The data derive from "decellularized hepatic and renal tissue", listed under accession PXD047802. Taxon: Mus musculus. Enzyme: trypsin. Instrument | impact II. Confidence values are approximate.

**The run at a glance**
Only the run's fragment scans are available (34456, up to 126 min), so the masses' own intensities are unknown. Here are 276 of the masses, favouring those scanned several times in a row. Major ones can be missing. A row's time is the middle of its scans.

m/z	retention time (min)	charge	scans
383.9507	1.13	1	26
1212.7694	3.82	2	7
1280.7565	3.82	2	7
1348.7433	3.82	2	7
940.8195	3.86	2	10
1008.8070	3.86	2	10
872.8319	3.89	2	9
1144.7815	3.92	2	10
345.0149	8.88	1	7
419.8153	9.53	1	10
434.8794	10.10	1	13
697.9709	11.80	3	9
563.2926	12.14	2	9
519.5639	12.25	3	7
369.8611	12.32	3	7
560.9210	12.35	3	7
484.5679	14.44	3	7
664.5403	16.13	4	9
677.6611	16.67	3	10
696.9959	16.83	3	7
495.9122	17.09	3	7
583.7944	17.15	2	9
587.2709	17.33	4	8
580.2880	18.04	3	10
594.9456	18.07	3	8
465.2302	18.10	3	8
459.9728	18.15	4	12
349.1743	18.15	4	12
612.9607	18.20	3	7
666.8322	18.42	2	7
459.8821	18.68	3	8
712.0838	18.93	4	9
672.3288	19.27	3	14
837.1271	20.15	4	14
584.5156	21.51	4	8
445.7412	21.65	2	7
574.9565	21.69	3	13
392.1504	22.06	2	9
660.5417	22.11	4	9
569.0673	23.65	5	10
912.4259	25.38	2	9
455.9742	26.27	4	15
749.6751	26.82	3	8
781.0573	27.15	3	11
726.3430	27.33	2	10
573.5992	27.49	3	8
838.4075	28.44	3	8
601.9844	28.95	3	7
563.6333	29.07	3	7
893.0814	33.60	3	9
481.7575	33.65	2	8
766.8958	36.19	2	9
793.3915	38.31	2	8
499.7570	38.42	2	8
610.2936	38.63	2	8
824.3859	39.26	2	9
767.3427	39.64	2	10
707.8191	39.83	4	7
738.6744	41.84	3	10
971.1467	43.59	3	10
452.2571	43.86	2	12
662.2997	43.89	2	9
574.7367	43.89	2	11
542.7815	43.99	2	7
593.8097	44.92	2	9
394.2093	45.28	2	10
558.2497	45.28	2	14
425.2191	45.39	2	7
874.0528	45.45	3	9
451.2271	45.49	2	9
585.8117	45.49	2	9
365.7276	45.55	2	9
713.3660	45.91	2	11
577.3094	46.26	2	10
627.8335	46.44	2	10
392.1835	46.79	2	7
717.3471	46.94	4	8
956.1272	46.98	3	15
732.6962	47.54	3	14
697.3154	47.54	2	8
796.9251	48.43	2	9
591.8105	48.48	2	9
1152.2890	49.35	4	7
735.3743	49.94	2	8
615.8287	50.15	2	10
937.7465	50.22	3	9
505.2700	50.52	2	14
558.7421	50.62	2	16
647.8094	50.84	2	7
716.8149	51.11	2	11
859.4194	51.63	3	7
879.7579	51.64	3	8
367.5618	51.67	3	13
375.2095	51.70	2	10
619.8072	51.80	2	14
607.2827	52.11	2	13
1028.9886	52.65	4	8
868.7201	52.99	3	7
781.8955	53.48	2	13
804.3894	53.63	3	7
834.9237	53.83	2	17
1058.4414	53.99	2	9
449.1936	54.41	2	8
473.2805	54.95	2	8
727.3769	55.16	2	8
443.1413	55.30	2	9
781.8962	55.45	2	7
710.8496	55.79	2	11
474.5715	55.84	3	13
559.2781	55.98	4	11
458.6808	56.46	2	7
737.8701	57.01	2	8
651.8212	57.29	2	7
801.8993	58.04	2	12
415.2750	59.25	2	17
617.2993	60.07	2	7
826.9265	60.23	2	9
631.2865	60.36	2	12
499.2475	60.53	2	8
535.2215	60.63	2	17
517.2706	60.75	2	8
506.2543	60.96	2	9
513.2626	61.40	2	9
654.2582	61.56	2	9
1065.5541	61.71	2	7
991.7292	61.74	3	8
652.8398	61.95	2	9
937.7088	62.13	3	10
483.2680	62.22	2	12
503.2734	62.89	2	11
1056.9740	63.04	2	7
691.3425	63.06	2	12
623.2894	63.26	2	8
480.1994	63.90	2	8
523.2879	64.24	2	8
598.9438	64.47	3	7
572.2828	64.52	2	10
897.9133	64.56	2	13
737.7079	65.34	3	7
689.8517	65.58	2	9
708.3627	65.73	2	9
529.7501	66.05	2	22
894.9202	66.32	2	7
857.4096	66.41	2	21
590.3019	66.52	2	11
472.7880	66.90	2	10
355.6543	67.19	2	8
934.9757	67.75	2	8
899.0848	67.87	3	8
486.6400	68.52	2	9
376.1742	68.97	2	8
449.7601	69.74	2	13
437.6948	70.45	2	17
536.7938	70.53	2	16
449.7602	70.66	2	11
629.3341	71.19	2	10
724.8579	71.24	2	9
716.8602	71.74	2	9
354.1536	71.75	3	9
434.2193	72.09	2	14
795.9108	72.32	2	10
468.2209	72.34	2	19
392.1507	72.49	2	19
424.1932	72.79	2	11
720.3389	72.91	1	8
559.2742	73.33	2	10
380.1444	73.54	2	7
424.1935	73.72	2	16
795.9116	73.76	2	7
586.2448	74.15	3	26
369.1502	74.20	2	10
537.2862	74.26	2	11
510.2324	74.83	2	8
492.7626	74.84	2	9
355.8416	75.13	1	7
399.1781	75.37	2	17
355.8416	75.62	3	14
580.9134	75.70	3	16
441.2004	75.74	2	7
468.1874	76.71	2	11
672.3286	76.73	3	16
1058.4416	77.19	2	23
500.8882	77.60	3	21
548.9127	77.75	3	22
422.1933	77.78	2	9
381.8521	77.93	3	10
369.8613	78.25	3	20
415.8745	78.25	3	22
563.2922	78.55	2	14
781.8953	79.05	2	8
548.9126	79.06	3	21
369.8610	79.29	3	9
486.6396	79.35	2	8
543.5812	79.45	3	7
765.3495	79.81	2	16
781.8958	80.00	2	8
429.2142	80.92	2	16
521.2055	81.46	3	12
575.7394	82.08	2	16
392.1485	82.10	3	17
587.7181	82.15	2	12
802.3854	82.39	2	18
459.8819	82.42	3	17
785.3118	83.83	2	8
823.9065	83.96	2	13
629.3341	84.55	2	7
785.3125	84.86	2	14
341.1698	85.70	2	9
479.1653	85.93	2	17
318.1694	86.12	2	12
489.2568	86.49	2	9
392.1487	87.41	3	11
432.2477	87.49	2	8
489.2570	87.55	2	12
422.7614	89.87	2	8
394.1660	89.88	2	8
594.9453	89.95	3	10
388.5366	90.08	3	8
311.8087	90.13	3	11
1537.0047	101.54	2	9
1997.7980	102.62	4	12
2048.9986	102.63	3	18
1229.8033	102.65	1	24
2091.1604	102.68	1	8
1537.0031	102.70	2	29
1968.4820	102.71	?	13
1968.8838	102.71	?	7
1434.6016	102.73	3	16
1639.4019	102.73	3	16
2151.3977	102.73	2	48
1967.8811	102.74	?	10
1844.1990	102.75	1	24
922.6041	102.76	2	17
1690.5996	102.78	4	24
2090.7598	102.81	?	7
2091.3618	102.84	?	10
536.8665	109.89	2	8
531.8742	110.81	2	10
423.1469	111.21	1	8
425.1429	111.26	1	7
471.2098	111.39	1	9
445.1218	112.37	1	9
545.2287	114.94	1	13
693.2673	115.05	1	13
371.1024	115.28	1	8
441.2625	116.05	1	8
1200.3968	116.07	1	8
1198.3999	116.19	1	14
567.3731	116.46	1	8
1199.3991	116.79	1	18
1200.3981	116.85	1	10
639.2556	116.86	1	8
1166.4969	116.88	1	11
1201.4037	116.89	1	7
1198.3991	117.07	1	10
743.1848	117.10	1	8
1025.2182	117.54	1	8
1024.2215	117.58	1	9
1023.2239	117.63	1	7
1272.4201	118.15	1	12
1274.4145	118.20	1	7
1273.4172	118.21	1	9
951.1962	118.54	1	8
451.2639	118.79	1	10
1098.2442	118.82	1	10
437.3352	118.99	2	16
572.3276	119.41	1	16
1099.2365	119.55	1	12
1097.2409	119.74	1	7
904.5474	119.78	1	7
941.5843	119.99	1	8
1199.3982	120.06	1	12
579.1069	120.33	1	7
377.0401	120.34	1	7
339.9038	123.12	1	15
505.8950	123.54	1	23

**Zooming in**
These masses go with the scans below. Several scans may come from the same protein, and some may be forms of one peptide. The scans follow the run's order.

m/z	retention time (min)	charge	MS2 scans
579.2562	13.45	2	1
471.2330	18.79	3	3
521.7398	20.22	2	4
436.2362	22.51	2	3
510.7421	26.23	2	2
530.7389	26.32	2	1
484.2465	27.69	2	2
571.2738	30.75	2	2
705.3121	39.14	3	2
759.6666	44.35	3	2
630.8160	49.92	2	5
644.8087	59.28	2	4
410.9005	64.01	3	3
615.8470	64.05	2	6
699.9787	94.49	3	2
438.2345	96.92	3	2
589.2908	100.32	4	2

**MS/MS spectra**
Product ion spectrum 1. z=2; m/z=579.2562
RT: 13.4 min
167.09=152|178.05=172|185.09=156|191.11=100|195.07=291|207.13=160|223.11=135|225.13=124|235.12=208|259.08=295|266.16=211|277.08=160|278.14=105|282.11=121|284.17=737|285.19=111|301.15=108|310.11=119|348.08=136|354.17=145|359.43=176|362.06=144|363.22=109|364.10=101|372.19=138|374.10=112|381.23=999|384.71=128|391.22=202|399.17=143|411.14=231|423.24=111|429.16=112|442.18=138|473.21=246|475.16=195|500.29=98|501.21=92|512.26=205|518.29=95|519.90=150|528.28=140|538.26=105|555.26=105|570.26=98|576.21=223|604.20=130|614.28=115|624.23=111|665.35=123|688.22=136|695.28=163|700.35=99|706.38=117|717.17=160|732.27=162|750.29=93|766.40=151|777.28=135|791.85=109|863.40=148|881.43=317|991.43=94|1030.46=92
Ion assignments: y2 +HK (284.17) | y3 +P (381.23) | y4 +H (518.29) | y5 +F (665.35) | y6 +T (766.40) | y7 +D (881.43) | b2 +EM[Oxidation] (277.08) | b6 (777.28) | y2-H2O (266.16) | y7-H2O (863.40) | b2-H2O (259.08) | b3-H2O (374.10) | b4-CH4SO (429.16) | b4-H2O (475.16) | p-H2O++ (570.26)
Match: EM[Oxidation]DTFHPHK
Chance of being right: 99%

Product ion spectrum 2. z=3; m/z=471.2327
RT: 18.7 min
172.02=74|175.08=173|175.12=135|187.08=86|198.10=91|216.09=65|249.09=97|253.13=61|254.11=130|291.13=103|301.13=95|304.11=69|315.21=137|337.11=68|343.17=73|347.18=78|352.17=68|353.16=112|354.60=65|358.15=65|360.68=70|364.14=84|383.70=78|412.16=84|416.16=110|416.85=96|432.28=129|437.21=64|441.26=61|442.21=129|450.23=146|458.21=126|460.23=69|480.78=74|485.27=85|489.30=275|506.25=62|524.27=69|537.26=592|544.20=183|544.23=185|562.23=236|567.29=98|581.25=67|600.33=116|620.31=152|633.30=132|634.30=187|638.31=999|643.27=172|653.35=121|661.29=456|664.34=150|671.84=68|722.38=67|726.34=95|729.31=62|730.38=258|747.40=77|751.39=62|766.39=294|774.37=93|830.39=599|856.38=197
Ion assignments: y1 +R (175.12) | y4 +SST (450.23) | y5 +S (537.26) | y6 +T (638.31) | y7 +I (751.39) | b2 +HY (301.13) | b5 +SSS (562.23) | b6 +V (661.29) | b7 +I (774.37) | y6-H2O (620.31) | b5-H2O (544.20) | b6-H2O (643.27) | a6 (633.30)
Match: HYSSSVITSSSTR
Chance of being right: 99%

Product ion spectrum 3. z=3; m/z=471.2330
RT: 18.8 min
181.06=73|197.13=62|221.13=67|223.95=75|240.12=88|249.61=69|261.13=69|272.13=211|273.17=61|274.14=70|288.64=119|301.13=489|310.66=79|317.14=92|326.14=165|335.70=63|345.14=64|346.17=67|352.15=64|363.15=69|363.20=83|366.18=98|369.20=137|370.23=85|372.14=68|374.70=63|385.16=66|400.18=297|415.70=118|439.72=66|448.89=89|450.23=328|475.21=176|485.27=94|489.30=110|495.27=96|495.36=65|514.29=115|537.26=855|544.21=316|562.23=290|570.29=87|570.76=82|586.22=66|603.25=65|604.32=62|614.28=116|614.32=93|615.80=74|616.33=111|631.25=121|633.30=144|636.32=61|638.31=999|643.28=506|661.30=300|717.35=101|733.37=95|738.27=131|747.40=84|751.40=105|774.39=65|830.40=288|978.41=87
Same precursor as scan 2 and at about the same time. Shared peaks include scan 2's b2, b5, b6, y4, y5, y6 and y7.
Ion assignments: y3 +STR (363.20) | y4 +S (450.23) | y5 +S (537.26) | y6 +T (638.31) | y7 +I (751.40) | b2 +HY (301.13) | b5 +SSS (562.23) | b6 +V (661.30) | b7 +I (774.39) | y3-NH3 (346.17) | y6-H2O++ (310.66) | y7-H2O (733.37) | b5-H2O (544.21) | b6-H2O (643.28) | a6 (633.30)
Match: HYSSSVITSSSTR
Chance of being right: 99%

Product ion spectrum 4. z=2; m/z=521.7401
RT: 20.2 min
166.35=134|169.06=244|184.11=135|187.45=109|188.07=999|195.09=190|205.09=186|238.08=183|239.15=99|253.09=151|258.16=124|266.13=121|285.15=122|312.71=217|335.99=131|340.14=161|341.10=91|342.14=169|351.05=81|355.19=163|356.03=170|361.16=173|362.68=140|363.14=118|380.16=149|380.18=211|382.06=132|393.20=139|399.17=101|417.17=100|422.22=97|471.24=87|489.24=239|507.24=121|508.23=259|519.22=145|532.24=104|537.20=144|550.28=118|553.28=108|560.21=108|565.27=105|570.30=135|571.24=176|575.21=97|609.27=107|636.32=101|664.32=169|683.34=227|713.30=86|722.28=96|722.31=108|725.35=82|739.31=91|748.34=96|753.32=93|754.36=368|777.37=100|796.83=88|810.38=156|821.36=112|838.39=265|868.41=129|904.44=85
Ion assignments: y6 (683.34) | y7 +A (754.36) | y8 +N (868.41) | b5 (417.17) | b8 +HQG (739.31) | b9 +V (838.39) | y5-NH3 (609.27) | b4-H2O (342.14) | b5-H2O (399.17) | b6-NH3 (537.20) | b8-NH3 (722.28) | b8-H2O++ (361.16) | b9-NH3 (821.36) | internal AGH (266.13) | internal HQGV (422.22)
Match: SSNAGHQGVW
Chance of being right: 99%

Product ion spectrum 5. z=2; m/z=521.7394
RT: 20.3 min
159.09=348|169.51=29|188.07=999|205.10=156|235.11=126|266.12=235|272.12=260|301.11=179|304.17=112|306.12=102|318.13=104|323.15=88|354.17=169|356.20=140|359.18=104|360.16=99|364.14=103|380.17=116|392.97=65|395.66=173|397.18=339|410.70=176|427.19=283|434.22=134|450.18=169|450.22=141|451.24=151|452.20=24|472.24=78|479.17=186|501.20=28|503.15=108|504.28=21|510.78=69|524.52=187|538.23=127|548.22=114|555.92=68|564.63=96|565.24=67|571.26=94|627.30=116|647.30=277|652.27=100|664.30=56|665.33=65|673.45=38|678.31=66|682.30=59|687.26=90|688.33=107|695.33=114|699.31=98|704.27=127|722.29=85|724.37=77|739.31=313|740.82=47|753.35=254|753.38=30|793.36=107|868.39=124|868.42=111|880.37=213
Ion assignments: y1 +W (205.10) | y2 +V (304.17) | y8 (868.42) | b4 (360.16) | b7 +GHQ (682.30) | b8 +G (739.31) | b7-H2O (664.30) | b8-NH3 (722.29) | b9-H2O++ (410.70) | Imm-W (159.09)
Match: SSNAGHQGVW
Chance of being right: 99%

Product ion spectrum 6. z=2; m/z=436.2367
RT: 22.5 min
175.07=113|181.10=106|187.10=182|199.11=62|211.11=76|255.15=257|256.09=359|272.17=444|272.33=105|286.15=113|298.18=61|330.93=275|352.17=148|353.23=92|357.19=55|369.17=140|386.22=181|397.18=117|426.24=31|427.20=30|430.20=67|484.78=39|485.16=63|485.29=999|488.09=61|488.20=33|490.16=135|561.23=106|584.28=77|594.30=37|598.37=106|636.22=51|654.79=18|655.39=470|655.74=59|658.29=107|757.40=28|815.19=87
Ion assignments: y2 +PR (272.17) | y3 +N (386.22) | y4 +V (485.29) | y5 +L (598.37) | y6 +G (655.39) | y2-NH3 (255.15) | b3-H2O (256.09) | b4-H2O (369.17)
Match: DTGLVNPR
Chance of being right: 99%

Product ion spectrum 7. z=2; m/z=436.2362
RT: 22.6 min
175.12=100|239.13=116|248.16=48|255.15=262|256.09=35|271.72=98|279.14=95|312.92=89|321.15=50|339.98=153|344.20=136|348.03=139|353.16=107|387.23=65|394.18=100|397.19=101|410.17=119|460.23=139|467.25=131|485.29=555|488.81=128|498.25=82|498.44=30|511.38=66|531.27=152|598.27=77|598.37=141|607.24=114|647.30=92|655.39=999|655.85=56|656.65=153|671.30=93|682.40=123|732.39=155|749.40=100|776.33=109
The same precursor as scan 6 and at about the same time. The peaks in common include scan 6's y4, y5 and y6.
Ion assignments: y1 +R (175.12) | y4 +VNP (485.29) | y5 +L (598.37) | y6 +G (655.39) | y2-NH3 (255.15) | b3-H2O (256.09)
Match: DTGLVNPR
Chance of being right: 98%

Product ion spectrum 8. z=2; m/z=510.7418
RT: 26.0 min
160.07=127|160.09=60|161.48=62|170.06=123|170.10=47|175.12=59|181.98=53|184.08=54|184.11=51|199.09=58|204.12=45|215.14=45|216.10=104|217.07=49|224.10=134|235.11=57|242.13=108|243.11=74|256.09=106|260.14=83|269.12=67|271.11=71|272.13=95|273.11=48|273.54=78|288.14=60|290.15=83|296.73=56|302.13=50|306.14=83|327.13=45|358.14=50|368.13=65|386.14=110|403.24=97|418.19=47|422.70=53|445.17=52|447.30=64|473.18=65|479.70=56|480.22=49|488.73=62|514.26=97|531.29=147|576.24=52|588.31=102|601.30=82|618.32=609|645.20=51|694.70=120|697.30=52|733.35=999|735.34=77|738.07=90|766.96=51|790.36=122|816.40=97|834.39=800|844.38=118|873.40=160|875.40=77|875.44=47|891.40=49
Ion assignments: y1 +R (175.12) | y2 +D (290.15) | y4 +QL (531.29) | y5 +S (618.32) | y6 +D (733.35) | y7 +T (834.39) | b2 +WT (288.14) | y4-NH3 (514.26) | y5-NH3 (601.30) | y7-H2O (816.40) | a2 (260.14)
Match: WTDSQLDR
Chance of being right: 99%

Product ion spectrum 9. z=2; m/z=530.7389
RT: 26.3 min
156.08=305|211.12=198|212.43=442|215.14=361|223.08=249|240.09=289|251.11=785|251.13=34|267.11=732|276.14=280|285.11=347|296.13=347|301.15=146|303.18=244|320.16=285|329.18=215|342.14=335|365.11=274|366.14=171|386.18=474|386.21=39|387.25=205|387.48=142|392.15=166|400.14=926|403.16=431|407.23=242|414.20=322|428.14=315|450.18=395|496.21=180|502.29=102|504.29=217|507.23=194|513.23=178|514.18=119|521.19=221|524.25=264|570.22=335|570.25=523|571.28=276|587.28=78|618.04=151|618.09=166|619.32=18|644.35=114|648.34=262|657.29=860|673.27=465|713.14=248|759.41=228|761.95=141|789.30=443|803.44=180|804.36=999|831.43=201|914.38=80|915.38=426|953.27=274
Ion assignments: y1 +H (156.08) | y4 +IDE (513.23) | y5 +G (570.25) | y6 +S (657.29) | y7 +F (804.36) | y2-H2O (267.11) | y8-NH3 (915.38) | b2-NH3 (240.09) | b3-H2O (386.18)
Match: QQFSGIDEH
Chance of being right: 99%

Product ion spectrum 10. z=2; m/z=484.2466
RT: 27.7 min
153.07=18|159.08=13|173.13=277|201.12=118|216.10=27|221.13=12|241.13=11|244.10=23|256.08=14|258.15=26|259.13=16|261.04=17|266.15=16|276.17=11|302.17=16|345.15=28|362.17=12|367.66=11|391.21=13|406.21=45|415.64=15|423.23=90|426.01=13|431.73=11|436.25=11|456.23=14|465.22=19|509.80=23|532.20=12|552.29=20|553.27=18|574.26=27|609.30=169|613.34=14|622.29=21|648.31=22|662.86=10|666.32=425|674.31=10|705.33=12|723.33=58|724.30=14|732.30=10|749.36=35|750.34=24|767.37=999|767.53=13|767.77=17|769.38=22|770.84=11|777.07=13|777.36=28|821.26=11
Ion assignments: y2 +TR (276.17) | y3 +F (423.23) | y5 +GE (609.30) | y6 +G (666.32) | y7 +T (767.37) | b2 +SI (201.12) | b3 +T (302.17) | y3-NH3 (406.21) | y6-H2O (648.31) | y7-H2O (749.36) | y7-NH3 (750.34) | y8-H2O++ (431.73) | b7-H2O (674.31) | a2 (173.13)
Match: SITGGEFTR
Chance of being right: 99%

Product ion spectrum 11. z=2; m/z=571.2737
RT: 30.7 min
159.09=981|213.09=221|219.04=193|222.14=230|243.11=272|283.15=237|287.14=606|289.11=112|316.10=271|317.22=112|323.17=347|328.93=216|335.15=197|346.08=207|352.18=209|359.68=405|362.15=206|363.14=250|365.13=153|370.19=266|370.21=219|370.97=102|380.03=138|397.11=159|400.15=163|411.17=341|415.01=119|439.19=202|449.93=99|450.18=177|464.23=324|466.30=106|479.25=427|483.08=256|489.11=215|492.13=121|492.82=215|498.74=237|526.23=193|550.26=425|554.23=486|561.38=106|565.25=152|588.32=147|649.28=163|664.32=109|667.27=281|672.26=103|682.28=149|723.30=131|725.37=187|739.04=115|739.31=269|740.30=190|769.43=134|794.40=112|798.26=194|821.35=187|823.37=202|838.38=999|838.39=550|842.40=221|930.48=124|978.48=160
Ion assignments: y5 (588.32) | y6 +H (725.37) | b3 +SSN (289.11) | b6 +AGH (554.23) | b7 +Q (682.28) | b8 +G (739.31) | b9 +V (838.38) | b5-NH3 (400.15) | b9-NH3 (821.35) | b9-NH3++ (411.17) | internal NAG (243.11) | Imm-W (159.09)
Match: SSNAGHQGVWV
Chance of being right: 99%

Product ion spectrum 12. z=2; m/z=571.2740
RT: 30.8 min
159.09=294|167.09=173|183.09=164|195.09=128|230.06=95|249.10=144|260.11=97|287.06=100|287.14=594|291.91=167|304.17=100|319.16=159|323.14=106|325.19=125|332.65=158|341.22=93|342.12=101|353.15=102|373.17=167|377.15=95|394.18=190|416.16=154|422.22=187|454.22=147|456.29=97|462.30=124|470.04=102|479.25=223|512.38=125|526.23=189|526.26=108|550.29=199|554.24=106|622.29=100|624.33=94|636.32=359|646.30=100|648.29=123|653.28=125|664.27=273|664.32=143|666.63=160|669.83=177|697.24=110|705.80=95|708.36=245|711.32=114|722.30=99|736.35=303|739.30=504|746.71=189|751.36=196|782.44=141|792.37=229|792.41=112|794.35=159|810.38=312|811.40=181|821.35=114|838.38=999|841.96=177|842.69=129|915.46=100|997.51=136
Ion assignments: y2 +WV (304.17) | b6 (554.24) | b8 +QG (739.30) | b9 +V (838.38) | y6-NH3 (708.36) | b7-H2O (664.27) | b7-H2O++ (332.65) | b8-NH3 (722.30) | b9-NH3 (821.35) | a8 (711.32) | internal AGHQ (394.18) | internal HQGV (422.22) | Imm-W (159.09)
Match: SSNAGHQGVWV
Chance of being right: 40%
Not ruled out: other 60%

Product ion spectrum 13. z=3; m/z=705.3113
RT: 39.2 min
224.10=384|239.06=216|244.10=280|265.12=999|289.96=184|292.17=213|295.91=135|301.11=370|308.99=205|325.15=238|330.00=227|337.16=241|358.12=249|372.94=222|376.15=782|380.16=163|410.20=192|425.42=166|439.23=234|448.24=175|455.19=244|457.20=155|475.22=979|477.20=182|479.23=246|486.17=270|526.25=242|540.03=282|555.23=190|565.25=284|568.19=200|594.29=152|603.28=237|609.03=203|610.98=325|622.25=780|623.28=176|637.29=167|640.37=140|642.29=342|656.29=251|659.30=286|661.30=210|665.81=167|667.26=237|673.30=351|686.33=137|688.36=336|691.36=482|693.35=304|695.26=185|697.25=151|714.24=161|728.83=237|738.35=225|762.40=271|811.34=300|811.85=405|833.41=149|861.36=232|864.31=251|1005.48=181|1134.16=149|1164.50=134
Ion assignments: y5 (594.29) | y6 +P (691.36) | y7 +A (762.40) | y8 +A (833.41) | y10 +DG (1005.48) | y13++ +PDQ (673.30) | y15++ +M[Oxidation]E (811.34) | y14-H2O++ (728.83) | b3-H2O (376.15) | b4-H2O (475.22) | b5-H2O (622.25) | a2 (265.12) | internal TVM[Oxidation]E (477.20) | y15++ 13C (811.85)
Match: EYTVM[Oxidation]EPDQDGAAPSHTHI
Chance of being right: 90%

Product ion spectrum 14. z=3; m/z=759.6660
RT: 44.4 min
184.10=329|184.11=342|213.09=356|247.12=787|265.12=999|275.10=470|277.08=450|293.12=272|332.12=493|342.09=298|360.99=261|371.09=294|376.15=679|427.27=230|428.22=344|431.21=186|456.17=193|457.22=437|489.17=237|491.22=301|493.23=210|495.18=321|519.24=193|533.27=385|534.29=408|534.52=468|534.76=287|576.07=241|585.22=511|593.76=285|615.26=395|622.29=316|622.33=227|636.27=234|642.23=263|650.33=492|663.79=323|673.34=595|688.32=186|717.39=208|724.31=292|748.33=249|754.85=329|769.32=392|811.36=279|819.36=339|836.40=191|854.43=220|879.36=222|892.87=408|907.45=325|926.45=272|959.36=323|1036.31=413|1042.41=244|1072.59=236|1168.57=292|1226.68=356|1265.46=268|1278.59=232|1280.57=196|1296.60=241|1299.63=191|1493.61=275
Compared with scan 13, this peptide measures about 163.06 Da heavier. Shifted by that mass, divided by the ion's charge: that scan's y6 to 854.43 (y7 here), y13++ to 754.85 (y14++ here), y15++ to 892.87 (y16++ here).
Ion assignments: y4 (533.27) | y7 +PSH (854.43) | y12 (1296.60) | y14++ +PD (754.85) | y15++ +E (819.36) | y16++ +M[Oxidation] (892.87) | b2 +EY (293.12) | b4 +TV (493.23) | b6 +M[Oxidation]E (769.32) | y7-H2O (836.40) | y8-H2O (907.45) | y12-H2O (1278.59) | b2-H2O (275.10) | b3-H2O (376.15) | a2 (265.12) | internal PDQD (456.17) | internal PSHTHI (673.34)
Match: EYTVM[Oxidation]EPDQDGAAPSHTHIY
Chance of being right: 90%

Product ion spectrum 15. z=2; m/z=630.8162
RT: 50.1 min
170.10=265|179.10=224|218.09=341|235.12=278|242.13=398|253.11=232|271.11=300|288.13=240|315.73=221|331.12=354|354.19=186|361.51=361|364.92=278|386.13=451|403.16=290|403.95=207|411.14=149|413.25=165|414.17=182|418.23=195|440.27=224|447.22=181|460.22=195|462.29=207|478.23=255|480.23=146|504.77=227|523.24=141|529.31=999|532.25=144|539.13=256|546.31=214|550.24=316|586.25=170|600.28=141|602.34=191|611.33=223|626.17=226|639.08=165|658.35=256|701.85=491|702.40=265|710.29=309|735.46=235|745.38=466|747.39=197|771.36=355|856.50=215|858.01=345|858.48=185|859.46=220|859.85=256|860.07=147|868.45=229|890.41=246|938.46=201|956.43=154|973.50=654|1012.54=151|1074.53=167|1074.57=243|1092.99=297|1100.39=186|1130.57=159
Ion assignments: y5 (529.31) | y6 +E (658.35) | y7 +S (745.38) | y8 +I (858.48) | y9 +D (973.50) | y10 +T (1074.53) | b2 +WT (288.13) | b3 +D (403.16)
Match: WTDISEPSIGR
Chance of being right: 99%

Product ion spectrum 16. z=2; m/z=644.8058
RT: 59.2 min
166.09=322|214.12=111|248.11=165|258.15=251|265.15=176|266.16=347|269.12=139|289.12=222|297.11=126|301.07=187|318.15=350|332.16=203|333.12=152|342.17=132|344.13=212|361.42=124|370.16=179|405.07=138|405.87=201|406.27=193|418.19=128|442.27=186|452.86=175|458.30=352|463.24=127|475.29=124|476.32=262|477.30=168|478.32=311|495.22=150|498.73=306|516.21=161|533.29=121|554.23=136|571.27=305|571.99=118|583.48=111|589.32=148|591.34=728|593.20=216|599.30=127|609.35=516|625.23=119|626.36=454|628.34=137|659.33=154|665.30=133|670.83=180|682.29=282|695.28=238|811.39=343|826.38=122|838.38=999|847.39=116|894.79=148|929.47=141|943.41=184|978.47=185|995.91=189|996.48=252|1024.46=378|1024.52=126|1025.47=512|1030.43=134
Compared with scan 11, the neutral mass is about 147.06 Da heavier. Shared peaks include that scan's b3, b6, b7 and b9.
Ion assignments: y1 +F (166.09) | y2 +V (265.15) | y8 (929.47) | b3 +SSN (289.12) | b6 +AGH (554.23) | b7 +Q (682.29) | b8++ +G (370.16) | b9 +V (838.38) | b10 +W (1024.46)
Match: SSNAGHQGVWVF
Chance of being right: 99%

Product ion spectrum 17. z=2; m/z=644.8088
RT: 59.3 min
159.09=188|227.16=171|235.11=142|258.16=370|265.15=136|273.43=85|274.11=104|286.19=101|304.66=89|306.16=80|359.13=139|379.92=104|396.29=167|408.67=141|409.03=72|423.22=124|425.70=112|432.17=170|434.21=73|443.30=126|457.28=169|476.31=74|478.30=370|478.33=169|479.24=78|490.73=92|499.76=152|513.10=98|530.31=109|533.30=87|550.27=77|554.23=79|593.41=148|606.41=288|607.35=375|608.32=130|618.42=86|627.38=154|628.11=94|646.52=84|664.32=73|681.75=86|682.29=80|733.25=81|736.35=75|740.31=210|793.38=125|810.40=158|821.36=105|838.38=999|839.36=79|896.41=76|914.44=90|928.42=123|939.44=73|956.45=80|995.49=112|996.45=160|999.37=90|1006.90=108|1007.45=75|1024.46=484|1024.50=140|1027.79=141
Same precursor as scan 16 and at about the same time. Recurring here: that scan's b6, b7, b9, b10 and y2.
Ion assignments: y2 +VF (265.15) | b6 (554.23) | b7 +Q (682.29) | b9 +GV (838.38) | b10 +W (1024.46) | b9-NH3 (821.36) | Imm-W (159.09)
Match: SSNAGHQGVWVF
Chance of being right: 55%
Not ruled out: other 45%

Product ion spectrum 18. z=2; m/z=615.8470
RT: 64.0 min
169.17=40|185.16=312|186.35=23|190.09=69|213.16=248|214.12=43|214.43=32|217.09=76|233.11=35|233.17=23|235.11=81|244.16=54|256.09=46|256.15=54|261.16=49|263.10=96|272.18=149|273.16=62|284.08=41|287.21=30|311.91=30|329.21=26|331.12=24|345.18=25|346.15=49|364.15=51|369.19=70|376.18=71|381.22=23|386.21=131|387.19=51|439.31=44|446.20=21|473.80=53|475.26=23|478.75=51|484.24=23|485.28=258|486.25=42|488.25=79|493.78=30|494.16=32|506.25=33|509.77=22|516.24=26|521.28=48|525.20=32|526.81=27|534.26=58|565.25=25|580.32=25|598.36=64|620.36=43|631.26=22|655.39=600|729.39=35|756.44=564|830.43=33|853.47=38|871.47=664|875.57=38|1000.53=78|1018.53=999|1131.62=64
Relative to scan 6, the neutral mass is about 359.22 Da heavier. The peaks in common include that scan's y2, y3, y4, y5 and y6.
Ion assignments: y2 +PR (272.18) | y3 +N (386.21) | y4 +V (485.28) | y5 +L (598.36) | y6 +G (655.39) | y7 +T (756.44) | y8 +D (871.47) | y9 +F (1018.53) | y9++ (509.77) | y10 +L (1131.62) | b2 +VL (213.16) | b4 +FD (475.26) | y3-NH3 (369.19) | y9-H2O (1000.53) | a2 (185.16) | internal FD-CO (235.11) | internal LF (261.16) | internal FD (263.10) | internal FDT (364.15)
Match: VLFDTGLVNPR
Chance of being right: 99%

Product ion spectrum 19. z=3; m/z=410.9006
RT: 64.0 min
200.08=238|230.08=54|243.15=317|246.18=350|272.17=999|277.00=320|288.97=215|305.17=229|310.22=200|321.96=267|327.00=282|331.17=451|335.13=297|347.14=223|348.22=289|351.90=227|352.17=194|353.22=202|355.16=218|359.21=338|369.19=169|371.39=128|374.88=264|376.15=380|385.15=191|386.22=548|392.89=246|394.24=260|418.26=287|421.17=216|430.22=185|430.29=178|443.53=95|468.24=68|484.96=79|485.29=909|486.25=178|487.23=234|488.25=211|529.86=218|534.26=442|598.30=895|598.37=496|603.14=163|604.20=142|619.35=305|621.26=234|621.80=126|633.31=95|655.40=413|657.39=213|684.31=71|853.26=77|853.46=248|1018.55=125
Same neutral mass as scan 18, in a different charge state and at about the same time. Shared peaks include scan 18's y2, y3, y4, y5, y6 and y9.
Ion assignments: y2 +PR (272.17) | y3 +N (386.22) | y4 +V (485.29) | y4++ (243.15) | y5 +L (598.37) | y6 +G (655.40) | y9 +FDT (1018.55) | y3-NH3 (369.19) | y8-H2O (853.46)
Match: VLFDTGLVNPR
Chance of being right: 99%

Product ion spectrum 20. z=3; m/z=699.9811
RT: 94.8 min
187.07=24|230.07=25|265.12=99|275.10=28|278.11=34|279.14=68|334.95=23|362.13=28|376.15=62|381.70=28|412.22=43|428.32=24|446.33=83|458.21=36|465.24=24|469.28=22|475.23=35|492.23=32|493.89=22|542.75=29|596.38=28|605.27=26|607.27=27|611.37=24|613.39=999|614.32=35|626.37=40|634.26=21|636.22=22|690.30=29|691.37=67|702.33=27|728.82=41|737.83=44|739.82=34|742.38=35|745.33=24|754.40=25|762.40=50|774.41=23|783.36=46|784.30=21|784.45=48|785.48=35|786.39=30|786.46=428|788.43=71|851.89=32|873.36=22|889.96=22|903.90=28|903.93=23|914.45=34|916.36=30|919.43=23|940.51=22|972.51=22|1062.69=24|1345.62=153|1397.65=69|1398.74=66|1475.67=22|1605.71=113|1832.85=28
Ion assignments: y6 (691.37) | y7 +A (762.40) | y7++ (381.70) | y13 (1345.62) | y14++ +E (737.83) | y15 +M (1605.71) | y14-H2O++ (728.82) | b2-H2O (275.10) | b3-H2O (376.15) | b4-H2O (475.23) | a2 (265.12)
Match: EYTVMEPDQDGAAPSHTHI
Chance of being right: 80%
Not ruled out: other 20%

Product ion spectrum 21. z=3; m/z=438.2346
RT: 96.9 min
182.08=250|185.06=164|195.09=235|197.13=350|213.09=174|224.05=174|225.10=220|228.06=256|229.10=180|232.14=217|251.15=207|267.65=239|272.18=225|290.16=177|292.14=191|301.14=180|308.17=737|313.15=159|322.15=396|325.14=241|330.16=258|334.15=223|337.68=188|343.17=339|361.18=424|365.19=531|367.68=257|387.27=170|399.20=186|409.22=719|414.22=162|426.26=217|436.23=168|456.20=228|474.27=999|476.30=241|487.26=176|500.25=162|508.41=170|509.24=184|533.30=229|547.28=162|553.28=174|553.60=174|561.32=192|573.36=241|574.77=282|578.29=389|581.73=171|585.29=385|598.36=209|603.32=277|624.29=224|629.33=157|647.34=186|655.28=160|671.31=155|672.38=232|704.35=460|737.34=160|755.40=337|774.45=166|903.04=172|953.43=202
Ion assignments: y2 +GR (232.14) | y3 +E (361.18) | y4 +L (474.27) | y5 +E (603.32) | y6 +T (704.35) | b2 +GH (195.09) | b3 +L (308.17) | b4 +T (409.22) | y3-H2O (343.17) | y5-H2O (585.29) | b3-H2O (290.16)
Match: GHLTISTELEGR
Chance of being right: 99%

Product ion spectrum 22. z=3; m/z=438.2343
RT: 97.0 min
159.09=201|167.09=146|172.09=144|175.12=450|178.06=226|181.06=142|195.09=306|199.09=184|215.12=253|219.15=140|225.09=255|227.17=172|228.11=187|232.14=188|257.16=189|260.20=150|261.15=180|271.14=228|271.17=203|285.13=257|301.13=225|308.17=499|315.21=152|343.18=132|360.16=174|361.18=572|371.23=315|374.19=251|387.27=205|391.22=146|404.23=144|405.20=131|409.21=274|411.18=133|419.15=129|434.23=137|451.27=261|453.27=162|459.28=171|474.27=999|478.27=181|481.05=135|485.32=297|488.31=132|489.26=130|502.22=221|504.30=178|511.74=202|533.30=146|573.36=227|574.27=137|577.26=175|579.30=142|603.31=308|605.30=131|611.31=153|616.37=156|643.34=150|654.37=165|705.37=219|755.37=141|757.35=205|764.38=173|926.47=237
The same precursor as scan 21 and at about the same time. Shared peaks include that scan's b2, b3, y2, y3, y4 and y5.
Ion assignments: y1 +R (175.12) | y2 +G (232.14) | y3 +E (361.18) | y4 +L (474.27) | y5 +E (603.31) | b2 +GH (195.09) | b3 +L (308.17) | y2-NH3 (215.12) | y3-H2O (343.18) | b5-H2O (504.30) | a2 (167.09)
Match: GHLTISTELEGR
Chance of being right: 99%

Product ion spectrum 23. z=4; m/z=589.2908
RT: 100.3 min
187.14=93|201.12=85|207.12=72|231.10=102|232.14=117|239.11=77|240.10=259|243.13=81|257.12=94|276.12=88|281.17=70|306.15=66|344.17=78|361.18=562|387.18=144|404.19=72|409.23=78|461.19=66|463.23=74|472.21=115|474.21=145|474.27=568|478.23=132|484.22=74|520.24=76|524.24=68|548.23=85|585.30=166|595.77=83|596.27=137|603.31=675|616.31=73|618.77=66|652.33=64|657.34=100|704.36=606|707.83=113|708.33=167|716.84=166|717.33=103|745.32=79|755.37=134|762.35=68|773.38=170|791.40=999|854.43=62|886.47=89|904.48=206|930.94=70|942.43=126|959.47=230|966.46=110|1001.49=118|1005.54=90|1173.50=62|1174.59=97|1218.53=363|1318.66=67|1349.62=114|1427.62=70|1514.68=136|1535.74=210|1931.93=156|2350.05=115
Against scan 21, this peptide measures about 1041.45 Da heavier. Shared peaks include that scan's y2, y3, y4, y5 and y6. Shifted by that mass: scan 21's b3 to 1349.62 (b12 here).
Ion assignments: y2 +GR (232.14) | y3 +E (361.18) | y4 +L (474.27) | y5 +E (603.31) | y6 +T (704.36) | y7 +S (791.40) | y8 +I (904.48) | b2 +QQ (257.12) | b3 +F (404.19) | b11++ (618.77) | b12 +L (1349.62) | b13+++ +T (484.22) | b19+++ (708.33) | y5-H2O (585.30) | y6-NH3++ (344.17) | y7-H2O (773.38) | y8-H2O (886.47) | b2-H2O (239.11) | b2-NH3 (240.10) | b11-H2O (1218.53) | b13-H2O++ (716.84) | b13-NH3++ (717.33) | internal IS (201.12) | internal TE (231.10) | internal EL (243.13) | internal EHGH (461.19)
Match: QQFSGIDEHGHLTISTELEGR
Chance of being right: 99%

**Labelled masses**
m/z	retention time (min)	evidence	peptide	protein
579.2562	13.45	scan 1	EM[Oxidation]DTFHPHK	Nid1
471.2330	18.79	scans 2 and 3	HYSSSVITSSSTR	Nid1
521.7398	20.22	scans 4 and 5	SSNAGHQGVW	Nid1
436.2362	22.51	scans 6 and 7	DTGLVNPR	Nid1
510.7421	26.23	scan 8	WTDSQLDR	Nid1
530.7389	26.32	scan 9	QQFSGIDEH	Nid1
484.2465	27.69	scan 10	SITGGEFTR	Nid1
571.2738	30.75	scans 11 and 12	SSNAGHQGVWV	Nid1
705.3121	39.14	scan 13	EYTVM[Oxidation]EPDQDGAAPSHTHI	Nid1
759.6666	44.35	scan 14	EYTVM[Oxidation]EPDQDGAAPSHTHIY	Nid1
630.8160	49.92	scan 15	WTDISEPSIGR	Nid1
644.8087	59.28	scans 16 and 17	SSNAGHQGVWVF	Nid1
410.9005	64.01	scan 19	VLFDTGLVNPR	Nid1
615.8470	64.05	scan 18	VLFDTGLVNPR	Nid1
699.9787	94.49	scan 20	EYTVMEPDQDGAAPSHTHI (uncertain)	Nid1, if the peptide is right
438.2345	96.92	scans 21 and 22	GHLTISTELEGR	Nid1
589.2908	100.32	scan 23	QQFSGIDEHGHLTISTELEGR	Nid1

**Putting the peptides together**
- Scans 1, 2, 3, 4, 5, 6, 7, 8, 9, 10, 11, 13, 14, 15, 16, 18, 19, 21, 22 and 23: 15 peptides of Nidogen-1 (Nid1, P10493). These scans cover residues 252-263, 508-516, 533-553, 573-605, 992-1002, 1035-1042, 1055-1065 and 1181-1189 of its 1245 residues. Scans 12, 17 and 20 may belong here too.